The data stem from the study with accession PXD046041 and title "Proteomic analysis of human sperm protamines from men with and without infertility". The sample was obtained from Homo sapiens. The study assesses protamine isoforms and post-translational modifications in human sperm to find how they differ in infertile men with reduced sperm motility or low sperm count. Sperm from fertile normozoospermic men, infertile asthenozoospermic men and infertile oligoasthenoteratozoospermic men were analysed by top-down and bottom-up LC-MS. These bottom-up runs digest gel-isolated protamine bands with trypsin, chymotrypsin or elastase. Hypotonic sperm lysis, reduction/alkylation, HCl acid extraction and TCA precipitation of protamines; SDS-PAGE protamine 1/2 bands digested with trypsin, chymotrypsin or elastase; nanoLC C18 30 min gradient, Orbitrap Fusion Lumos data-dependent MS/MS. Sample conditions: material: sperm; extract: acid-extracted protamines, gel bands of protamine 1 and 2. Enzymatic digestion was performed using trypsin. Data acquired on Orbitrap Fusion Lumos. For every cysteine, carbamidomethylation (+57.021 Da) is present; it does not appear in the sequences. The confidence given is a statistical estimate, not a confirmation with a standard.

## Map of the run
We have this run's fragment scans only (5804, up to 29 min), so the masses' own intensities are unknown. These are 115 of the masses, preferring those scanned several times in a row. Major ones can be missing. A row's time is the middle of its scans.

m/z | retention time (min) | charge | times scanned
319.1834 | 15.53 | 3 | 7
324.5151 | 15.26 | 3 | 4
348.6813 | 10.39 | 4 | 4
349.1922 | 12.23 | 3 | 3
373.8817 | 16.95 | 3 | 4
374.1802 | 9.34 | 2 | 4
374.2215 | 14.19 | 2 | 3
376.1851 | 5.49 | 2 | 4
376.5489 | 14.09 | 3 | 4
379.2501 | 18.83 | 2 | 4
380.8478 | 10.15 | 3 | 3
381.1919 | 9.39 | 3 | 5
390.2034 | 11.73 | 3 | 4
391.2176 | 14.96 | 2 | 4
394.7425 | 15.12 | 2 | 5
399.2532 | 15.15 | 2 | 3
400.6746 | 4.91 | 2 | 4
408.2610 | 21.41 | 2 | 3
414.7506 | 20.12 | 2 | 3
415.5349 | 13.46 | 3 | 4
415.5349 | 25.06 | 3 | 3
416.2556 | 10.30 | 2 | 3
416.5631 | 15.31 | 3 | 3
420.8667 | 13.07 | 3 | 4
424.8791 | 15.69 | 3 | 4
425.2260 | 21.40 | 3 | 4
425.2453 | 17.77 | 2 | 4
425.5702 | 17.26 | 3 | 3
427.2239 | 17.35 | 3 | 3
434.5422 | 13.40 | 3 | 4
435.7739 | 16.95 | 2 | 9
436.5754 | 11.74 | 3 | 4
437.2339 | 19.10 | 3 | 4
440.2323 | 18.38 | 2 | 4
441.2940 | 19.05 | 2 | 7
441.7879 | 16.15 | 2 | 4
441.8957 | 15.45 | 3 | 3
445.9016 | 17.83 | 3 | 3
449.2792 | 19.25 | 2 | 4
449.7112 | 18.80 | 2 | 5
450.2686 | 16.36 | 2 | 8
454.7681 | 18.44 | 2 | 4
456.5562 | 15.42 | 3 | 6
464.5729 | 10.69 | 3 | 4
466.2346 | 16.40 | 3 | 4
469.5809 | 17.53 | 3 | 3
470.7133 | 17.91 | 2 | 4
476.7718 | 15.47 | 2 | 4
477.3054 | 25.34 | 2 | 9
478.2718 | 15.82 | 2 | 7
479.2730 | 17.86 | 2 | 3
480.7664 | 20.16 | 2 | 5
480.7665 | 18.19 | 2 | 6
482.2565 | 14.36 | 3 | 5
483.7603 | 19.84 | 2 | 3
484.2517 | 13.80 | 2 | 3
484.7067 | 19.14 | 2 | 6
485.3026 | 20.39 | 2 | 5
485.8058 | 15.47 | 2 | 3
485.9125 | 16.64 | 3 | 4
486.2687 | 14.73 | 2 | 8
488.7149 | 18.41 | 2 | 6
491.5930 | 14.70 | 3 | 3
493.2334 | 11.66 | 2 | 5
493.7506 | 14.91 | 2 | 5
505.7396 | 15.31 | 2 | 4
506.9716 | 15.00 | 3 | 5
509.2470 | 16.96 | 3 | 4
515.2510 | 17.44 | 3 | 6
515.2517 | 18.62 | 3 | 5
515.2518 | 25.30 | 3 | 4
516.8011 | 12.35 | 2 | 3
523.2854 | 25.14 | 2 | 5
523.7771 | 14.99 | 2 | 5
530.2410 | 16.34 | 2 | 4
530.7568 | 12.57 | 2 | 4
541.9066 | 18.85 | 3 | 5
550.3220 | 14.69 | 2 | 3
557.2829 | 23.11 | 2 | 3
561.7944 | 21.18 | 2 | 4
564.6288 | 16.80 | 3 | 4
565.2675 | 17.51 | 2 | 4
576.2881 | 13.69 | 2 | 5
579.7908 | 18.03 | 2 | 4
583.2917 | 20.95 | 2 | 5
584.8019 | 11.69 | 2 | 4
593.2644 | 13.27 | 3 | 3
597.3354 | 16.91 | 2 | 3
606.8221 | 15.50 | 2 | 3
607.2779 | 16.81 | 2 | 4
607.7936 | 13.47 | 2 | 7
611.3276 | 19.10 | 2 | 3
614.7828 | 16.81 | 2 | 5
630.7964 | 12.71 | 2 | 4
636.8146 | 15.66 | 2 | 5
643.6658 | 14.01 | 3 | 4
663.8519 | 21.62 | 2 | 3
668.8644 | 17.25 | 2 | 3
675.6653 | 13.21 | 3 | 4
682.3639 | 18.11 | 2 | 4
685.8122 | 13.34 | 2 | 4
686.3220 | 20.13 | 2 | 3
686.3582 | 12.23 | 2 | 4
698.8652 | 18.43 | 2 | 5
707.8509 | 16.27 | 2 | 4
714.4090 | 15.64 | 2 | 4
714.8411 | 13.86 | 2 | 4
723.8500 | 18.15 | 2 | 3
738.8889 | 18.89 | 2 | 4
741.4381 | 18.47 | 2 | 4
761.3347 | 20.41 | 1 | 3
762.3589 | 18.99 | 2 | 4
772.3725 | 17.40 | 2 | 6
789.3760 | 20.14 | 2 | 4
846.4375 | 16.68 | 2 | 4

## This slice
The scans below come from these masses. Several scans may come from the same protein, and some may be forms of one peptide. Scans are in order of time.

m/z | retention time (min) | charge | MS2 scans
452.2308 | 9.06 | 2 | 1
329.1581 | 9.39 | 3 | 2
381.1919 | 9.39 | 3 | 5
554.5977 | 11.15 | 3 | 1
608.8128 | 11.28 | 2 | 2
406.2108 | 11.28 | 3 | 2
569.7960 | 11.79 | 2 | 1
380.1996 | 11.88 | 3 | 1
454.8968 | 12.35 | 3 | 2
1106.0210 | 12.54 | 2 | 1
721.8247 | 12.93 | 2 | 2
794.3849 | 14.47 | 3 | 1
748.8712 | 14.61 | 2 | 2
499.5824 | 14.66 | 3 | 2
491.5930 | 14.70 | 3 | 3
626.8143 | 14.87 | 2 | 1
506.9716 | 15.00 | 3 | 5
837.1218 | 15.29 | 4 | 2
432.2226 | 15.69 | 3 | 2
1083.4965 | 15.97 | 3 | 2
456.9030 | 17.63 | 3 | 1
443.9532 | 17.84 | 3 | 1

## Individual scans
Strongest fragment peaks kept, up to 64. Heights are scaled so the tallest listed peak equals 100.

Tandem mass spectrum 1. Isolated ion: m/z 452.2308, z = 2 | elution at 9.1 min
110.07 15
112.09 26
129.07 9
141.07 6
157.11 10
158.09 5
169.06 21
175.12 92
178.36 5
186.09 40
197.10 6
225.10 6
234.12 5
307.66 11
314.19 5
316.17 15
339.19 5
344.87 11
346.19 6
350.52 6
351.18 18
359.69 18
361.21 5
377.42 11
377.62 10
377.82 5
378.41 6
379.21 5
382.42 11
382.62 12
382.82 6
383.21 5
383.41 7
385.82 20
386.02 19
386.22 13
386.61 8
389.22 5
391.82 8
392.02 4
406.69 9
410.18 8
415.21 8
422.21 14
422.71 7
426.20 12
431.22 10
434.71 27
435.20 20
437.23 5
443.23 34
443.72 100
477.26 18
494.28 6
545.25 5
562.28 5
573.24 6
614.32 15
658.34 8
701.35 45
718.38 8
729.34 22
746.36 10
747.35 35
Peak labels: {"175.12": "y1", "494.28": "y3", "316.17": "y4^2", "718.38": "y5", "359.69": "y5^2", "186.09": "b2", "410.18": "b4", "573.24": "b5", "729.34": "b6", "157.11": "y1-H2O", "314.19": "y2-NH3", "477.26": "y3-NH3", "614.32": "y4-NH3", "307.66": "y4-NH3^2", "701.35": "y5-NH3", "351.18": "y5-NH3^2", "415.21": "y6-NH3^2", "169.06": "b2-NH3", "158.09": "a2", "545.25": "a5", "443.23": "prec-H2O^2", "443.72": "prec-NH3^2", "197.10": "internal-SH-CO", "225.10": "internal-SH", "110.07": "immonium H", "112.09": "immonium R-NH3"}
Candidates, best first:
#1 GQSHYRR | highly likely, 95%
Source protein: Protamine-2 (PRM2, P04554)

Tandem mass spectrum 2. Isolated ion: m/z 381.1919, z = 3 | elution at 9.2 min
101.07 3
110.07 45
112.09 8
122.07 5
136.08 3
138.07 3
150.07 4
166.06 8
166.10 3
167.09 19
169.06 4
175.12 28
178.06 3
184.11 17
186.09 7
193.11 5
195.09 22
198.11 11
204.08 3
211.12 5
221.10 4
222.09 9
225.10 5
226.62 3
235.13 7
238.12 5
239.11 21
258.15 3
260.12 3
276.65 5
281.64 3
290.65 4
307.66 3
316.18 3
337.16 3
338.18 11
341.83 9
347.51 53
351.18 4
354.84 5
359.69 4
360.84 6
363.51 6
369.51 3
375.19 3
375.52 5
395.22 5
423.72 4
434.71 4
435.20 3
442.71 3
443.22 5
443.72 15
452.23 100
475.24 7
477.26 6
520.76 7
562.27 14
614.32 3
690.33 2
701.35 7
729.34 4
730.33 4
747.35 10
Against scan 1, this peptide measures about 238.11 Da heavier. Recurring here: scan 1's y1, y4^2 and y5^2.
Peak labels: {"175.12": "y1", "316.18": "y4^2", "359.69": "y5^2", "423.72": "y6^2", "452.23": "y7^2", "520.76": "y8^2", "347.51": "y8^3", "239.11": "b2", "477.26": "y3-NH3", "614.32": "y4-NH3", "307.66": "y4-NH3^2", "701.35": "y5-NH3", "351.18": "y5-NH3^2", "443.22": "y7-H2O^2", "443.72": "y7-NH3^2", "221.10": "b2-H2O", "211.12": "a2", "375.19": "prec-H2O^3", "375.52": "prec-NH3^3", "167.09": "internal-HG-CO", "186.09": "internal-GQ", "195.09": "internal-HG", "225.10": "internal-SH", "101.07": "immonium Q", "110.07": "immonium H", "112.09": "immonium R-NH3", "136.08": "immonium Y"}
Candidates, best first:
#1 THGQSHYRR | almost certain, 99%
Source protein: Protamine-2 (PRM2, P04554)

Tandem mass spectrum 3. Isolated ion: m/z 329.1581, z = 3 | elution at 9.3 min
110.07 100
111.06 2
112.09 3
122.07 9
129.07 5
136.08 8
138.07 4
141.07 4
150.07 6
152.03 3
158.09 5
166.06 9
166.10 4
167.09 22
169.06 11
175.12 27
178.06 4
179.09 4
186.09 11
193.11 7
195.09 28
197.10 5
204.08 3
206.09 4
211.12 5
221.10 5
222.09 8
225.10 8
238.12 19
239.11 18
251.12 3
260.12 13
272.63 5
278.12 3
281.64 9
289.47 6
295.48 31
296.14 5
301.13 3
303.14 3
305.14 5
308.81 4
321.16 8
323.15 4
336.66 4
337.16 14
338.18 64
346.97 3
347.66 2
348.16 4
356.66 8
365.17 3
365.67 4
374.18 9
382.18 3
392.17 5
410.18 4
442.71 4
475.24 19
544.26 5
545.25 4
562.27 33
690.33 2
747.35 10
Compared with scan 2, the neutral mass is about 156.10 Da lighter. The peaks in common include that scan's b2 and y1. Moved by the same mass, divided by the ion's charge: scan 2's y4^2 to 238.12 (y3^2 here), y5^2 to 281.64 (y4^2 here), y7^2 to 374.18 (y6^2 here), y8^2 to 442.71 (y7^2 here), y8^3 to 295.48 (y7^3 here).
Peak labels: {"175.12": "y1", "338.18": "y2", "475.24": "y3", "238.12": "y3^2", "562.27": "y4", "281.64": "y4^2", "690.33": "y5", "747.35": "y6", "374.18": "y6^2", "442.71": "y7^2", "295.48": "y7^3", "239.11": "b2", "158.09": "y1-NH3", "321.16": "y2-NH3", "544.26": "y4-H2O", "545.25": "y4-NH3", "272.63": "y4-H2O^2", "336.66": "y5-H2O^2", "337.16": "y5-NH3^2", "365.67": "y6-NH3^2", "221.10": "b2-H2O", "111.06": "b2-H2O^2", "278.12": "b3-H2O", "211.12": "a2", "167.09": "internal-HG-CO", "186.09": "internal-GQ", "195.09": "internal-HG", "197.10": "internal-SH-CO", "225.10": "internal-SH", "301.13": "internal-HY", "323.15": "internal-HGQ", "410.18": "internal-HGQS", "110.07": "immonium H", "112.09": "immonium R-NH3", "136.08": "immonium Y"}
Candidates, best first:
#1 THGQSHYR | almost certain, 99%
Source protein: Protamine-2 (PRM2, P04554)

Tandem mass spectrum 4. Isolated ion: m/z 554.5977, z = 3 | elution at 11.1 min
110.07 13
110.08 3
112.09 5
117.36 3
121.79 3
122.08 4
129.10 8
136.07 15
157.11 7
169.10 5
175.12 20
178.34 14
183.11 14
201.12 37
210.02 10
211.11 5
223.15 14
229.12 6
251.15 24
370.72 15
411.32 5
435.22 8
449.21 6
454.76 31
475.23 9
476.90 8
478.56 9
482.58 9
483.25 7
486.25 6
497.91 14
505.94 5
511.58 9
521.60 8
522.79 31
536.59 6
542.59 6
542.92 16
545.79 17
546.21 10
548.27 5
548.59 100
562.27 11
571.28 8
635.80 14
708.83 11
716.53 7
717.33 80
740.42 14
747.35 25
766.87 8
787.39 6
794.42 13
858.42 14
Relative to scan 3, this peptide measures about 676.32 Da heavier. Shared peaks include that scan's y1, y3, y4 and y6.
Peak labels: {"175.12": "y1", "475.23": "y3", "562.27": "y4", "747.35": "y6", "571.28": "y9^2", "635.80": "y10^2", "717.33": "y11^2", "478.56": "y11^3", "766.87": "y12^2", "511.58": "y12^3", "229.12": "b2", "157.11": "y1-H2O", "708.83": "y11-NH3^2", "211.11": "b2-H2O", "449.21": "b7-H2O^2", "201.12": "a2", "548.59": "prec-H2O^3", "110.07": "immonium H", "112.09": "immonium R-NH3", "136.07": "immonium Y"}
Candidates, best first:
#1 EVYERTHGQSHYR | almost certain, 99%
Source protein: Protamine-2 (PRM2, P04554)

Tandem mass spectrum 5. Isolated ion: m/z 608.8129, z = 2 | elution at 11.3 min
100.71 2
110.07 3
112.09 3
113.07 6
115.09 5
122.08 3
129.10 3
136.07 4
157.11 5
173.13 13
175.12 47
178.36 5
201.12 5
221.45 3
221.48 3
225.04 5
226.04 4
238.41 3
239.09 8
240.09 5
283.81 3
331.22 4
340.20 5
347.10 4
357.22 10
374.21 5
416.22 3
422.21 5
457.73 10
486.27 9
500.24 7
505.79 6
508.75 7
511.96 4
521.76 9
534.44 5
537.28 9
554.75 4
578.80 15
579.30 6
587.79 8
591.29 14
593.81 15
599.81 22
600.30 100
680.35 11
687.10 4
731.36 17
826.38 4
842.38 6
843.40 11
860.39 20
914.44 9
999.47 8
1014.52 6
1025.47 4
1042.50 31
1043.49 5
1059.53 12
Peak labels: {"175.12": "y1", "374.21": "y3", "537.28": "y4", "731.36": "y6", "860.39": "y7", "508.75": "y8^2", "201.12": "b2", "357.22": "b3", "486.27": "b4", "680.35": "b6", "843.40": "b7", "422.21": "b7^2", "914.44": "b8", "457.73": "b8^2", "1042.50": "b9", "521.76": "b9^2", "157.11": "y1-H2O", "842.38": "y7-H2O", "999.47": "y8-NH3", "500.24": "y8-NH3^2", "340.20": "b3-NH3", "826.38": "b7-NH3", "1025.47": "b9-NH3", "173.13": "a2", "1014.52": "a9", "599.81": "prec-H2O^2", "600.30": "prec-NH3^2", "110.07": "immonium H", "112.09": "immonium R-NH3", "136.07": "immonium Y"}
Candidates, best first:
#1 SLREGHYAQR | almost certain, 99%
Source protein: Histone H2A-Bbd type 2/3 (H2AB2, P0C5Z0) (or a close relative)

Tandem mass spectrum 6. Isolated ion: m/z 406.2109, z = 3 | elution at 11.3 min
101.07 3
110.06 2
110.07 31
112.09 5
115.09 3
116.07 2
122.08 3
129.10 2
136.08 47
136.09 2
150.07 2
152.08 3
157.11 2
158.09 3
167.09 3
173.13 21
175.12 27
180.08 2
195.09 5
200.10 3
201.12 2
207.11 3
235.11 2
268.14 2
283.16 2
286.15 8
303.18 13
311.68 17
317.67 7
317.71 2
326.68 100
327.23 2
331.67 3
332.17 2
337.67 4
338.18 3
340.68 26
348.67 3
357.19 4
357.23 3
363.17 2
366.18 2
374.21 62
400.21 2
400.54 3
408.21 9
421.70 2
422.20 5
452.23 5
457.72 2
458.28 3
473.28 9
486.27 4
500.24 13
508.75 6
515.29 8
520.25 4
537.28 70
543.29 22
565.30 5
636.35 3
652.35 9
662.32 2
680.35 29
Same neutral mass as scan 5, at another charge and at about the same time. The peaks in common include that scan's b4, b6, b7^2, b8^2, y1, y3, y4 and y8^2.
Peak labels: {"175.12": "y1", "303.18": "y2", "374.21": "y3", "537.28": "y4", "337.67": "y5^2", "366.18": "y6^2", "508.75": "y8^2", "565.30": "y9^2", "201.12": "b2", "357.23": "b3", "486.27": "b4", "543.29": "b5", "680.35": "b6", "340.68": "b6^2", "422.20": "b7^2", "457.72": "b8^2", "157.11": "y1-H2O", "158.09": "y1-NH3", "286.15": "y2-NH3", "357.19": "y3-NH3", "520.25": "y4-NH3", "421.70": "y7-H2O^2", "500.24": "y8-NH3^2", "331.67": "b6-H2O^2", "332.17": "b6-NH3^2", "173.13": "a2", "515.29": "a5", "652.35": "a6", "400.21": "prec-H2O^3", "400.54": "prec-NH3^3", "167.09": "internal-GH-CO", "195.09": "internal-GH", "200.10": "internal-AQ", "207.11": "internal-YA-CO", "235.11": "internal-YA", "363.17": "internal-YAQ", "101.07": "immonium Q", "110.07": "immonium H", "112.09": "immonium R-NH3", "136.08": "immonium Y"}
Candidates, best first:
#1 SLREGHYAQR | almost certain, 99%
Source protein: Histone H2A-Bbd type 2/3 (H2AB2, P0C5Z0) (or a close relative)

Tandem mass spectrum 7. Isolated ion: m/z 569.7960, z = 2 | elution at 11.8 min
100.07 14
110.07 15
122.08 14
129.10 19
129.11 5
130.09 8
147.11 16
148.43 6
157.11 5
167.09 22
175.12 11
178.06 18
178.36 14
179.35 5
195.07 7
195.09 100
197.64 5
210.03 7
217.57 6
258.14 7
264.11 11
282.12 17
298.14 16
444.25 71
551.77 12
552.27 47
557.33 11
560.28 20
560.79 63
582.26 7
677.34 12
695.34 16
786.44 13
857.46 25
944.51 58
Peak labels: {"147.11": "y1", "444.25": "y4", "557.33": "y5", "786.44": "y7", "857.46": "y8", "944.51": "y9", "195.09": "b2", "282.12": "b3", "582.26": "b6", "695.34": "b7", "129.10": "y1-H2O", "130.09": "y1-NH3", "258.14": "y2-H2O", "264.11": "b3-H2O", "677.34": "b7-H2O", "167.09": "a2", "560.79": "prec-H2O^2", "298.14": "internal-PAE", "110.07": "immonium H"}
Candidates, best first:
#1 GHSATQLPAEK | almost certain, 99%
Source protein: Testis-specific H1 histone (H1-7, Q75WM6)

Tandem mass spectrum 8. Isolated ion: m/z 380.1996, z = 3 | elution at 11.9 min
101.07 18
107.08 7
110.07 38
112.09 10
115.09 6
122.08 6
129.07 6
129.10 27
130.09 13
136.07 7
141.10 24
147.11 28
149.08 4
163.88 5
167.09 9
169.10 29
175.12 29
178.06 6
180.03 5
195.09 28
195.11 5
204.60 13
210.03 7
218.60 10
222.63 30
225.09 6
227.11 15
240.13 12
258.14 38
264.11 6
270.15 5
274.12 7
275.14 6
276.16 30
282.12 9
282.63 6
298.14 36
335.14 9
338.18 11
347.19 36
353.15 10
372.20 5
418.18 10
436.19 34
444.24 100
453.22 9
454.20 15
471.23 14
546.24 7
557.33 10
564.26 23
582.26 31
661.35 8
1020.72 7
The same neutral mass as scan 7, in a different charge state and at about the same time. Shared peaks include scan 7's b2, b3, b6, y1, y4 and y5.
Peak labels: {"147.11": "y1", "276.16": "y2", "347.19": "y3", "444.24": "y4", "222.63": "y4^2", "557.33": "y5", "195.09": "b2", "282.12": "b3", "353.15": "b4", "454.20": "b5", "582.26": "b6", "129.10": "y1-H2O", "130.09": "y1-NH3", "258.14": "y2-H2O", "264.11": "b3-H2O", "335.14": "b4-H2O", "436.19": "b5-H2O", "218.60": "b5-H2O^2", "564.26": "b6-H2O", "282.63": "b6-H2O^2", "167.09": "a2", "141.10": "internal-PA-CO", "169.10": "internal-PA", "298.14": "internal-PAE", "101.07": "immonium Q", "110.07": "immonium H"}
Candidates, best first:
#1 GHSATQLPAEK | almost certain, 99%
Source protein: Testis-specific H1 histone (H1-7, Q75WM6)

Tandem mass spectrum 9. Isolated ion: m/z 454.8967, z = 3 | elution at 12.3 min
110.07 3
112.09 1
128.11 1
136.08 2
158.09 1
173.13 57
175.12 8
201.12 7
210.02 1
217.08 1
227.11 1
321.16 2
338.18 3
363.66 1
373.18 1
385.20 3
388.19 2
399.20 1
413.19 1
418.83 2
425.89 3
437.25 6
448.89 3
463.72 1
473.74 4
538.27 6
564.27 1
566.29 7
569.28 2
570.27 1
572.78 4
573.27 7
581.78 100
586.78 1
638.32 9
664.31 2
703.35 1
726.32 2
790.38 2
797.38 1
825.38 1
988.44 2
Peak labels: {"175.12": "y1", "338.18": "y2", "437.25": "y3", "566.29": "y4", "703.35": "y5", "790.38": "y6", "473.74": "y7^2", "538.27": "y8^2", "581.78": "y9^2", "388.19": "y9^3", "638.32": "y10^2", "425.89": "y10^3", "201.12": "b2", "797.38": "b7", "399.20": "b7^2", "463.72": "b8^2", "158.09": "y1-NH3", "321.16": "y2-NH3", "572.78": "y9-H2O^2", "573.27": "y9-NH3^2", "173.13": "a2", "448.89": "prec-H2O^3", "217.08": "internal-SE", "373.18": "internal-SER", "110.07": "immonium H", "112.09": "immonium R-NH3", "136.08": "immonium Y"}
Candidates, best first:
#1 SLSERSHEVYR | almost certain, 99%
Source protein: Protamine-2 (PRM2, P04554)

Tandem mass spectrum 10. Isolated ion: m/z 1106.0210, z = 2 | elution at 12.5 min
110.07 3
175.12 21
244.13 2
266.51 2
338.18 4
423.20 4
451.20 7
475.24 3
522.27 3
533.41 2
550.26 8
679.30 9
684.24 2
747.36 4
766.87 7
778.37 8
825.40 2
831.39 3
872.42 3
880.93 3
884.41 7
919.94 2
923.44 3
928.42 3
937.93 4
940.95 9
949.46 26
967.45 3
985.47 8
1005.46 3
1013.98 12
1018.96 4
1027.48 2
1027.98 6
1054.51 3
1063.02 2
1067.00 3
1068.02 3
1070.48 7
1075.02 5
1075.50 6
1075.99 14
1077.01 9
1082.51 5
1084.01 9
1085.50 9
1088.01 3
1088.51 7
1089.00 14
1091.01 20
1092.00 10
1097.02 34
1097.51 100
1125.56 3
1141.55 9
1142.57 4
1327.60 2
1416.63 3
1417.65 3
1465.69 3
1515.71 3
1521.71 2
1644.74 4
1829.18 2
Relative to scan 4, the neutral mass is about 549.26 Da heavier. Shared peaks include scan 4's y1, y3, y6 and y12^2. Shifted by that mass: that scan's b2 to 778.37 (b7 here).
Peak labels: {"175.12": "y1", "338.18": "y2", "475.24": "y3", "747.36": "y6", "884.41": "y7", "985.47": "y8", "1141.55": "y9", "766.87": "y12^2", "831.39": "y13^2", "880.93": "y14^2", "949.46": "y15^2", "1013.98": "y16^2", "451.20": "b4", "550.26": "b5", "679.30": "b6", "778.37": "b7", "1070.48": "b9", "1521.71": "b13", "825.40": "b14^2", "1018.96": "b17^2", "967.45": "y8-H2O", "1416.63": "y11-NH3", "1515.71": "y12-NH3", "1644.74": "y13-NH3", "872.42": "y14-NH3^2", "940.95": "y15-NH3^2", "1005.46": "y16-NH3^2", "923.44": "b8-H2O", "928.42": "b16-H2O^2", "423.20": "a4", "522.27": "a5", "1097.02": "prec-H2O^2", "1097.51": "prec-NH3^2", "110.07": "immonium H", "1417.65": "y11-NH3 M+1"}
Candidates, best first:
#1 SPEHVEVYERTHGQSHYR | almost certain, 99%
Source protein: Protamine-2 (PRM2, P04554)

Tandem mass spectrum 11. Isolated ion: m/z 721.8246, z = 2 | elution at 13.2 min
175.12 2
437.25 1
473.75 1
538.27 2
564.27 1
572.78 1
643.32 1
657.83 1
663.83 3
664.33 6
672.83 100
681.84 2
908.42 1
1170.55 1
Compared with scan 9, the neutral mass is about 79.97 Da heavier. The peaks in common include scan 9's y1, y3, y7^2 and y8^2.
Peak labels: {"175.12": "y1", "437.25": "y3", "473.75": "y7^2", "538.27": "y8^2", "572.78": "y9-H3PO4^2", "908.42": "b8-H3PO4", "1170.55": "b10-H3PO4", "672.83": "prec-H3PO4^2"}
Candidates, best first:
#1 SLS(ph)ERSHEVYR | highly likely, 90%
#2 S(ph)LSERSHEVYR | less likely, 5%
Source protein: Protamine-2 (PRM2, P04554)

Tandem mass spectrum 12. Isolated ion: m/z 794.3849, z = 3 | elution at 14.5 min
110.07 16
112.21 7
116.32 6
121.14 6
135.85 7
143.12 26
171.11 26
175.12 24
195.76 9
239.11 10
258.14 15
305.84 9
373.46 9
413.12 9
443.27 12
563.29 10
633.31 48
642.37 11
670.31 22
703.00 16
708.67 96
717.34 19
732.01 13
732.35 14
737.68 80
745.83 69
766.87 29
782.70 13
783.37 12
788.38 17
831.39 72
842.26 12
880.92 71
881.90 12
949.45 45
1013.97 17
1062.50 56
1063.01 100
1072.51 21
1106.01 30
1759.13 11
Relative to scan 10, this peptide measures about 170.11 Da heavier. Recurring here: that scan's y1, y12^2, y13^2, y14^2, y15^2 and y16^2.
Peak labels: {"175.12": "y1", "717.34": "y11^2", "766.87": "y12^2", "831.39": "y13^2", "880.92": "y14^2", "949.45": "y15^2", "1013.97": "y16^2", "1062.50": "y17^2", "708.67": "y17^3", "1106.01": "y18^2", "737.68": "y18^3", "171.11": "b2", "258.14": "b3", "143.12": "a2", "788.38": "prec-H2O^3", "239.11": "internal-TH", "110.07": "immonium H", "1063.01": "y17^2 M+1"}
Candidates, best first:
#1 GLSPEHVEVYERTHGQSHYR | highly likely, 90%
Source protein: Protamine-2 (PRM2, P04554)

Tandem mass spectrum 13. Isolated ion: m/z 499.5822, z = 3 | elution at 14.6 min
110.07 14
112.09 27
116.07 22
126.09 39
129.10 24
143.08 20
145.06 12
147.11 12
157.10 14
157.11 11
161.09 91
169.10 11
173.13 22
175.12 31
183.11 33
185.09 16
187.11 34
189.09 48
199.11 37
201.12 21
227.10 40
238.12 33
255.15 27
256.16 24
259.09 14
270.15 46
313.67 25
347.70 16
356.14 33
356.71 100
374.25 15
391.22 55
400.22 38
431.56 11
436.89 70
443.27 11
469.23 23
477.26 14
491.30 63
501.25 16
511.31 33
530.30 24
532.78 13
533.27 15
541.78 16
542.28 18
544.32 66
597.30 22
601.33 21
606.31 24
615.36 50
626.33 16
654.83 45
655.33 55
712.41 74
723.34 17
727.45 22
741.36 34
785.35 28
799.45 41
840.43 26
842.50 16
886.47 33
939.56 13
Peak labels: {"147.11": "y1", "374.25": "y3", "511.31": "y4", "256.16": "y4^2", "626.33": "y5", "313.67": "y5^2", "741.36": "y6", "840.43": "y7", "477.26": "y8^2", "541.78": "y9^2", "606.31": "y10^2", "654.83": "y11^2", "436.89": "y11^3", "189.09": "b2", "129.10": "y1-H2O", "532.78": "y9-H2O^2", "533.27": "y9-NH3^2", "597.30": "y10-H2O^2", "161.09": "a2", "356.14": "internal-PEE", "469.23": "internal-PEEL", "110.07": "immonium H", "112.09": "immonium R-NH3", "542.28": "y9^2 M+1", "655.33": "y11^2 M+1"}
Candidates, best first:
#1 TSPEELVN(deam)DHARK | almost certain, 99%
Source protein: Sperm protein associated with the nucleus on the X chromosome D (SPANXD, Q9BXN6)

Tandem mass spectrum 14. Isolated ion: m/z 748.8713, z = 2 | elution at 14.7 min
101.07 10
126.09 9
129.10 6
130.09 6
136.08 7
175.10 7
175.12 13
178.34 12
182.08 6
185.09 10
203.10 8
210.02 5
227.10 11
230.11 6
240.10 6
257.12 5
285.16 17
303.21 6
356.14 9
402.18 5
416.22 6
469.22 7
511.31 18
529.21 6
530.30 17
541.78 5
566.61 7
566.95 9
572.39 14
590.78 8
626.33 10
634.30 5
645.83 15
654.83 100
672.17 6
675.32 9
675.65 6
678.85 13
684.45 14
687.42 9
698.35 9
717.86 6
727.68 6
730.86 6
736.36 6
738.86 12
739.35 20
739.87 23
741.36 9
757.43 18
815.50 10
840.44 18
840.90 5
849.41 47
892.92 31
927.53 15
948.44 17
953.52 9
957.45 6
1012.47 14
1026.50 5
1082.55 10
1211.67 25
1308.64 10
The same neutral mass as scan 13, in a different charge state and at about the same time. The peaks in common include that scan's y4, y5, y6, y7, y9^2 and y11^2.
Peak labels: {"303.21": "y2", "511.31": "y4", "626.33": "y5", "741.36": "y6", "840.44": "y7", "953.52": "y8", "1082.55": "y9", "541.78": "y9^2", "1308.64": "y11", "654.83": "y11^2", "698.35": "y12^2", "129.10": "y1-H2O", "130.09": "y1-NH3", "645.83": "y11-H2O^2", "739.87": "prec-H2O^2", "356.14": "internal-PEE"}
Candidates, best first:
#1 TSPEELVN(deam)DHARK | almost certain, 99%
Source protein: Sperm protein associated with the nucleus on the X chromosome D (SPANXD, Q9BXN6)

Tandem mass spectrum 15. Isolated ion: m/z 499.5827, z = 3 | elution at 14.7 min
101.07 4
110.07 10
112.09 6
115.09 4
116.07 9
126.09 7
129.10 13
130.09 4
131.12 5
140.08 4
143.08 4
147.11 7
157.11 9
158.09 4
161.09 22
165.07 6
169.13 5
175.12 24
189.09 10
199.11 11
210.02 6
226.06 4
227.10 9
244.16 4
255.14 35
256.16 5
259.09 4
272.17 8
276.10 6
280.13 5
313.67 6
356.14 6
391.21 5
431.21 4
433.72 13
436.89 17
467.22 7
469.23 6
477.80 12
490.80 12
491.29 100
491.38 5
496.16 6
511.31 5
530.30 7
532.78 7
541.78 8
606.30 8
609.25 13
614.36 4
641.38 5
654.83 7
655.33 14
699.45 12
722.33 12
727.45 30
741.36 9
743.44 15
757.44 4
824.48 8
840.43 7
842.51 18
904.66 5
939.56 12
The same precursor as scan 13 and at about the same time. Recurring here: that scan's y4^2, y5^2, y6, y7, y9^2, y10^2, y11^2 and y11^3.
Peak labels: {"147.11": "y1", "511.31": "y4", "256.16": "y4^2", "313.67": "y5^2", "741.36": "y6", "840.43": "y7", "541.78": "y9^2", "606.30": "y10^2", "654.83": "y11^2", "436.89": "y11^3", "189.09": "b2", "129.10": "y1-H2O", "130.09": "y1-NH3", "532.78": "y9-H2O^2", "161.09": "a2", "110.07": "immonium H", "112.09": "immonium R-NH3"}
Candidates, best first:
#1 TSPEELVN(deam)DHARK | almost certain, 99%
Source protein: Sperm protein associated with the nucleus on the X chromosome D (SPANXD, Q9BXN6)

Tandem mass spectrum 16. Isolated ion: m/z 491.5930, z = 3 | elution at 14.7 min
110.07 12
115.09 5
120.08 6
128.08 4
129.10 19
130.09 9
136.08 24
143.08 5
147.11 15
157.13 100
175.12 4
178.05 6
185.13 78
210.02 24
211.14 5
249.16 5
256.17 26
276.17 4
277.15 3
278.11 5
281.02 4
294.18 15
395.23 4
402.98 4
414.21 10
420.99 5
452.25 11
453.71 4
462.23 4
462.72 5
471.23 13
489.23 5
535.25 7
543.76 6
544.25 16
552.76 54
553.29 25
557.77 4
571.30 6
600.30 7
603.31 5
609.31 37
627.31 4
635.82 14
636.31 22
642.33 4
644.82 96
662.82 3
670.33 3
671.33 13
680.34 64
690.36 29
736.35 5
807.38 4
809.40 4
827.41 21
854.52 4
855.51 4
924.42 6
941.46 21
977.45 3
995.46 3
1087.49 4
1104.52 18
Peak labels: {"147.11": "y1", "294.18": "y2", "395.23": "y3", "452.25": "y4", "277.15": "y5^2", "690.36": "y6", "827.41": "y7", "414.21": "y7^2", "941.46": "y8", "471.23": "y8^2", "1104.52": "y9", "552.76": "y9^2", "609.31": "y10^2", "644.82": "y11^2", "680.34": "y12^2", "185.13": "b2", "256.17": "b3", "129.10": "y1-H2O", "130.09": "y1-NH3", "276.17": "y2-H2O", "809.40": "y7-H2O", "462.23": "y8-H2O^2", "462.72": "y8-NH3^2", "1087.49": "y9-NH3", "543.76": "y9-H2O^2", "544.25": "y9-NH3^2", "600.30": "y10-H2O^2", "635.82": "y11-H2O^2", "636.31": "y11-NH3^2", "671.33": "y12-H2O^2", "157.13": "a2", "115.09": "internal-AA-CO", "143.08": "internal-AA", "278.11": "internal-YN", "110.07": "immonium H", "120.08": "immonium F", "136.08": "immonium Y"}
Candidates, best first:
#1 LAALYNHHTGTFK | almost certain, 99%
Source protein: Cilia- and flagella-associated protein 276 (CFAP276, Q5T5A4)

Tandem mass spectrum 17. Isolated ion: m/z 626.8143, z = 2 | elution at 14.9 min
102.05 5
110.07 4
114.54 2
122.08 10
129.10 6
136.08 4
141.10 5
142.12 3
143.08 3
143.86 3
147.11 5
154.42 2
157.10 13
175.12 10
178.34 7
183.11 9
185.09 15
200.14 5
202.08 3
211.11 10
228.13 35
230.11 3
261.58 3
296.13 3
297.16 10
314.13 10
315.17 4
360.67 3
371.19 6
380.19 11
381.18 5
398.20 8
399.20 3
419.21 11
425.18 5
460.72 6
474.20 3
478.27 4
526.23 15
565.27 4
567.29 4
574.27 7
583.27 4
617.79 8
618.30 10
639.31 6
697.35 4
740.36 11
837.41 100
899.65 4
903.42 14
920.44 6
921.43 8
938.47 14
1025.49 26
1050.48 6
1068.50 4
Peak labels: {"175.12": "y1", "425.18": "y3", "526.23": "y4", "639.31": "y5", "740.36": "y6", "837.41": "y7", "419.21": "y7^2", "938.47": "y8", "1025.49": "y9", "228.13": "b2", "315.17": "b3", "920.44": "y8-H2O", "921.43": "y8-NH3", "460.72": "y8-H2O^2", "211.11": "b2-NH3", "297.16": "b3-H2O", "398.20": "b4-H2O", "200.14": "a2", "618.30": "prec-NH3^2", "202.08": "internal-NS"}
Candidates, best first:
#1 LNSTPTITSM(diox)R | highly likely, 90%
Source protein: Cilia- and flagella-associated protein 276 (CFAP276, Q5T5A4)

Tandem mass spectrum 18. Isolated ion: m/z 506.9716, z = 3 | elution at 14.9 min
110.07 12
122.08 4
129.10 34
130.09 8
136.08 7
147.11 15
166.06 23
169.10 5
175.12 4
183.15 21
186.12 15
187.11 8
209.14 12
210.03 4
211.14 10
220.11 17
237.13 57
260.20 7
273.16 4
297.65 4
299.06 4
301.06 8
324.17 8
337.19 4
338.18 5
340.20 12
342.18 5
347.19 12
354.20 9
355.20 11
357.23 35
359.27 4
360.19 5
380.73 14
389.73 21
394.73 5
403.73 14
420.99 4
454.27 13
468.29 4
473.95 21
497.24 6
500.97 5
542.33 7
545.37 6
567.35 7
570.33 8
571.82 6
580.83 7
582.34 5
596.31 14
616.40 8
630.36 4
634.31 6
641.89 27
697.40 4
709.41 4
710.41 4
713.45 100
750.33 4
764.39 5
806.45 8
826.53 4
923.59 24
Peak labels: {"147.11": "y1", "260.20": "y2", "359.27": "y3", "545.37": "y5", "616.40": "y6", "713.45": "y7", "357.23": "y7^2", "826.53": "y8", "923.59": "y9", "641.89": "y13^2", "710.41": "y14^2", "473.95": "y14^3", "237.13": "b2", "324.17": "b3", "596.31": "b6", "347.19": "b7^2", "806.45": "b8", "403.73": "b8^2", "580.83": "b12^2", "630.36": "b13^2", "129.10": "y1-H2O", "130.09": "y1-NH3", "338.18": "b7-H2O^2", "394.73": "b8-H2O^2", "571.82": "b12-H2O^2", "209.14": "a2", "500.97": "prec-H2O^3", "169.10": "internal-PA", "183.15": "internal-PI-CO", "186.12": "internal-GK", "187.11": "internal-SV", "211.14": "internal-PI", "273.16": "internal-SGK", "355.20": "internal-PASV", "360.19": "internal-SSGK", "454.27": "internal-PASVV", "567.35": "internal-PASVVL", "110.07": "immonium H"}
Candidates, best first:
#1 VHSSGKPIPASVVLK | almost certain, 99%
Source protein: A-kinase anchor protein 4 (AKAP4, Q5JQC9)

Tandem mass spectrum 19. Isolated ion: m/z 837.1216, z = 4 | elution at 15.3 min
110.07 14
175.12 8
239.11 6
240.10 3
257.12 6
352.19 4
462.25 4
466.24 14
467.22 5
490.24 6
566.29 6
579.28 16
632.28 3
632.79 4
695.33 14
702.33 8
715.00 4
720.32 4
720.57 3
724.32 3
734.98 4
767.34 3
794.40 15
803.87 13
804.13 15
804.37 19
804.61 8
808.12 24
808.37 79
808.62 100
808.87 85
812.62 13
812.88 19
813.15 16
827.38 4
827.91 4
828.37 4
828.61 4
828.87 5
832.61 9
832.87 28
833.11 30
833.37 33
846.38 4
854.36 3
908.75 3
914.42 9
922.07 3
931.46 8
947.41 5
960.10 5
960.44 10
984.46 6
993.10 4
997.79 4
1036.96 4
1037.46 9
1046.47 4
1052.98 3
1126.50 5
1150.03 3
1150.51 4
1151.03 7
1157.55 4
Peak labels: {"175.12": "y1", "467.22": "y3", "566.29": "y4", "695.33": "y5", "794.40": "y6", "931.46": "y7", "466.24": "y7^2", "1157.55": "y9", "579.28": "y9^2", "734.98": "y18^3", "257.12": "b2", "914.42": "y7-NH3", "827.38": "y14-H3PO4^2", "984.46": "y17-H3PO4^2", "1052.98": "y18-H3PO4^2", "1150.03": "y20-H3PO4^2", "239.11": "b2-H2O", "240.10": "b2-NH3", "352.19": "b3-H2O", "490.24": "b4-NH3", "804.37": "b7-NH3", "1126.50": "b10-NH3", "632.28": "b11-NH3^2", "724.32": "b13-H2O^2", "812.62": "prec-H3PO4^4", "832.61": "prec-H2O^4", "832.87": "prec-NH3^4", "110.07": "immonium H", "632.79": "b11-NH3^2 M+1", "812.88": "prec-H3PO4^4 M+1", "833.11": "prec-NH3^4 M+1", "833.37": "prec-NH3^4 M+2"}
Candidates, best first:
#1 QQLHGQEQGHHGQEEQGLS(ph)PEHVEVYER | more likely than not, 80%
Source protein: Protamine-2 (PRM2, P04554), if the peptide is right

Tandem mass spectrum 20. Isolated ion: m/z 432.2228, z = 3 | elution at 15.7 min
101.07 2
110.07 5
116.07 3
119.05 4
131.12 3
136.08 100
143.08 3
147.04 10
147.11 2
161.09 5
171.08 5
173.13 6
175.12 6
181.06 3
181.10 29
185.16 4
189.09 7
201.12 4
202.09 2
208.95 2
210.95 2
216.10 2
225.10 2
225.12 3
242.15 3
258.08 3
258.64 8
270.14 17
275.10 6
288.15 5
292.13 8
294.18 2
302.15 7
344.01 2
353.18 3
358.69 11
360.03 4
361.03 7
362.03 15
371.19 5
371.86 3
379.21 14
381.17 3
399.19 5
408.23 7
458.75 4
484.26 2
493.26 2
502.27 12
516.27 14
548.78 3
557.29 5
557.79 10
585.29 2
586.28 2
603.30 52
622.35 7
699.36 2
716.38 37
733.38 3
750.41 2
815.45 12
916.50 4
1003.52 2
Peak labels: {"175.12": "y1", "379.21": "y3", "516.27": "y4", "258.64": "y4^2", "603.30": "y5", "302.15": "y5^2", "716.38": "y6", "358.69": "y6^2", "815.45": "y7", "408.23": "y7^2", "916.50": "y8", "458.75": "y8^2", "1003.52": "y9", "502.27": "y9^2", "292.13": "b2", "585.29": "y5-H2O", "586.28": "y5-NH3", "699.36": "y6-NH3", "493.26": "y9-H2O^2", "557.29": "y10-H2O^2", "557.79": "y10-NH3^2", "275.10": "b2-NH3", "161.09": "internal-ST-CO", "171.08": "internal-ST-H2O", "173.13": "internal-TV-CO", "189.09": "internal-ST", "201.12": "internal-TV", "216.10": "internal-QS", "225.10": "internal-SH", "270.14": "internal-STV-H2O", "288.15": "internal-STV", "101.07": "immonium Q", "110.07": "immonium H", "136.08": "immonium Y"}
Candidates, best first:
#1 YQSTVISHGFR | almost certain, 99%
Source protein: Sperm-associated microtubule inner protein 10 (SPMIP10, Q6ZNM6)

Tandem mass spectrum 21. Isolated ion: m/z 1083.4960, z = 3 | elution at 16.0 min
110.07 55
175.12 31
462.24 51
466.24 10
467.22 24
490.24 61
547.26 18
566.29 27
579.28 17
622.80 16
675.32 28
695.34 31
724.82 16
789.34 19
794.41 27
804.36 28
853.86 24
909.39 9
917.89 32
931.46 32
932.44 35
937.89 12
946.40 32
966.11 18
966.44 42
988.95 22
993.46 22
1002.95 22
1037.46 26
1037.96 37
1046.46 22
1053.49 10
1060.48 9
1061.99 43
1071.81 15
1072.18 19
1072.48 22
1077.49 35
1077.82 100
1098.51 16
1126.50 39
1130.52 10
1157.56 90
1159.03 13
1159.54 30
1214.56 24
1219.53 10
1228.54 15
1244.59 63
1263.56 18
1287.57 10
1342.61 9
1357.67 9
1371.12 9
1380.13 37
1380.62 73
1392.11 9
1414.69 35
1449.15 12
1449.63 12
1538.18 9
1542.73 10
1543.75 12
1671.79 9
Peak labels: {"175.12": "y1", "467.22": "y3", "566.29": "y4", "695.34": "y5", "794.41": "y6", "931.46": "y7", "466.24": "y7^2", "1157.56": "y9", "579.28": "y9^2", "1244.59": "y10", "622.80": "y10^2", "1357.67": "y11", "1414.69": "y12", "1542.73": "y13", "1671.79": "y14", "993.46": "y17^2", "1061.99": "y18^2", "1130.52": "y19^2", "1159.03": "y20^2", "1287.57": "y22^2", "1380.13": "y24^2", "490.24": "b4", "547.26": "b5", "675.32": "b6", "804.36": "b7", "1126.50": "b10", "1263.56": "b11", "724.82": "b13^2", "789.34": "b14^2", "853.86": "b15^2", "917.89": "b16^2", "946.40": "b17^2", "1002.95": "b18^2", "1046.46": "b19^2", "1053.49": "y18-NH3^2", "1214.56": "y21-NH3^2", "1342.61": "y23-H2O^2", "1371.12": "y24-H2O^2", "909.39": "b16-NH3^2", "937.89": "b17-NH3^2", "1037.46": "b19-H2O^2", "1037.96": "b19-NH3^2", "1219.53": "b22-NH3^2", "462.24": "a4", "1077.49": "prec-H2O^3", "1077.82": "prec-NH3^3", "110.07": "immonium H", "1159.54": "y20^2 M+1", "1543.75": "y13 M+1"}
Candidates, best first:
#1 (pyro)-QQLHGQEQGHHGQEEQGLSPEHVEVYER | almost certain, 99%
Source protein: Protamine-2 (PRM2, P04554)

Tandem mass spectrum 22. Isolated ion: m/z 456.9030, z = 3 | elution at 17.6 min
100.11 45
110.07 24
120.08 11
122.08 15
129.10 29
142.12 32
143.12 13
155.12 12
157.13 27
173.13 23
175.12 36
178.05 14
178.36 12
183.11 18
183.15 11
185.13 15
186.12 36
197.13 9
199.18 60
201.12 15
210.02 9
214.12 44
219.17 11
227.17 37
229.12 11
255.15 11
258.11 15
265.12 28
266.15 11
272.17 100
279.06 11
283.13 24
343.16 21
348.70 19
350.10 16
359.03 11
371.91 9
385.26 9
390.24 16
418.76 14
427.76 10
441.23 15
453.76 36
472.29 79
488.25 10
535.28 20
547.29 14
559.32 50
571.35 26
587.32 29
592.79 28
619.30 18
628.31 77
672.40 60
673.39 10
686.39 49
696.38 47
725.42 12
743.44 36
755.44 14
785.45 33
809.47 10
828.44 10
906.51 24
Peak labels: {"175.12": "y1", "472.29": "y4", "559.32": "y5", "696.38": "y6", "348.70": "y6^2", "809.47": "y7", "906.51": "y8", "453.76": "y8^2", "535.28": "y9^2", "592.79": "y10^2", "628.31": "y11^2", "185.13": "b2", "619.30": "y11-H2O^2", "157.13": "a2", "350.10": "internal-ADM(diox)", "110.07": "immonium H"}
Candidates, best first:
#1 IADM(diox)PLHSPLSR | highly likely, 90%
Source protein: Sperm-associated microtubule inner protein 10 (SPMIP10, Q6ZNM6)

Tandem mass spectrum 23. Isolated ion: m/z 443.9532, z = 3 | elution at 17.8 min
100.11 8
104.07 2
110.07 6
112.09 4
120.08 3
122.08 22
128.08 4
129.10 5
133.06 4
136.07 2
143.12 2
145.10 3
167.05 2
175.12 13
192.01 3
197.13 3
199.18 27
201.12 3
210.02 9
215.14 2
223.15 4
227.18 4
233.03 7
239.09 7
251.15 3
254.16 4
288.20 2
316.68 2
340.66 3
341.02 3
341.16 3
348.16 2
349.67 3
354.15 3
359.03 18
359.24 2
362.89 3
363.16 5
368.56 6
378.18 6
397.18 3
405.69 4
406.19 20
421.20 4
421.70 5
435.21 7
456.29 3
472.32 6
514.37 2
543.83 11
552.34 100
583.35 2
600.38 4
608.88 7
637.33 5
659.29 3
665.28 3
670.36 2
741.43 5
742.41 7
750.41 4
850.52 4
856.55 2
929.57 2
Peak labels: {"175.12": "y1", "288.20": "y2", "359.24": "y3", "472.32": "y4", "600.38": "y5", "850.52": "y7", "552.34": "y9^2", "368.56": "y9^3", "608.88": "y10^2", "227.18": "b2", "583.35": "y5-NH3", "543.83": "y9-NH3^2", "199.18": "a2", "223.15": "internal-HL-CO", "251.15": "internal-HL", "254.16": "internal-PR", "110.07": "immonium H", "112.09": "immonium R-NH3"}
Candidates, best first:
#1 IIPRHLQLAIR | almost certain, 99%
Source protein: Histone H2A type 1-A (H2AC1, Q96QV6) (or a close relative)

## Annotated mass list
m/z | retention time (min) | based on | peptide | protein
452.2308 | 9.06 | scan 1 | GQSHYRR | PRM2
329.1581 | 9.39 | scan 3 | THGQSHYR | PRM2
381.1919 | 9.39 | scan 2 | THGQSHYRR | PRM2
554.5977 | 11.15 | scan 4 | EVYERTHGQSHYR | PRM2
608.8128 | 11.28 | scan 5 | SLREGHYAQR | H2AB2 (or a close relative)
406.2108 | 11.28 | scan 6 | SLREGHYAQR | H2AB2 (or a close relative)
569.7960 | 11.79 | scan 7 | GHSATQLPAEK | H1-7
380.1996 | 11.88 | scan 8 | GHSATQLPAEK | H1-7
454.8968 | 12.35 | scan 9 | SLSERSHEVYR | PRM2
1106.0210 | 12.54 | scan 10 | SPEHVEVYERTHGQSHYR | PRM2
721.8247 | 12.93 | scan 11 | SLS(ph)ERSHEVYR (site uncertain) | PRM2
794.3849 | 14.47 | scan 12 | GLSPEHVEVYERTHGQSHYR | PRM2
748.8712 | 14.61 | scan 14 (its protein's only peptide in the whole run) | TSPEELVN(deam)DHARK | SPANXD (rests on one peptide)
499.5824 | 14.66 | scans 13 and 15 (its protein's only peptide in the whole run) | TSPEELVN(deam)DHARK | SPANXD (rests on one peptide)
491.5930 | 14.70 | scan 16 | LAALYNHHTGTFK | CFAP276
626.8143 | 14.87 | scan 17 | LNSTPTITSM(diox)R | CFAP276
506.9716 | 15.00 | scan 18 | VHSSGKPIPASVVLK | AKAP4
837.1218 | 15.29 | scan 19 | QQLHGQEQGHHGQEEQGLS(ph)PEHVEVYER (uncertain) | PRM2, if the peptide is right
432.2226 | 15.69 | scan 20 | YQSTVISHGFR | SPMIP10
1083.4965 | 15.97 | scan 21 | (pyro)-QQLHGQEQGHHGQEEQGLSPEHVEVYER | PRM2
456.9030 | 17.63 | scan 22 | IADM(diox)PLHSPLSR | SPMIP10
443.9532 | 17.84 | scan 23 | IIPRHLQLAIR | H2AC1 (or a close relative)

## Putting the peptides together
- Scans 1, 2, 3, 4, 9, 10, 11, 12 and 21: 8 peptides of Protamine-2 (PRM2, P04554). These scans cover residues 8-55 of its 102 residues. Scan 19 may belong here too.
- Scans 16 and 17: 2 peptides of Cilia- and flagella-associated protein 276 (CFAP276, Q5T5A4). These scans cover residues 47-57 and 76-88 of its 169 residues.
- Scans 20 and 22: 2 peptides of Sperm-associated microtubule inner protein 10 (SPMIP10, Q6ZNM6). These scans cover residues 108-130 of its 134 residues.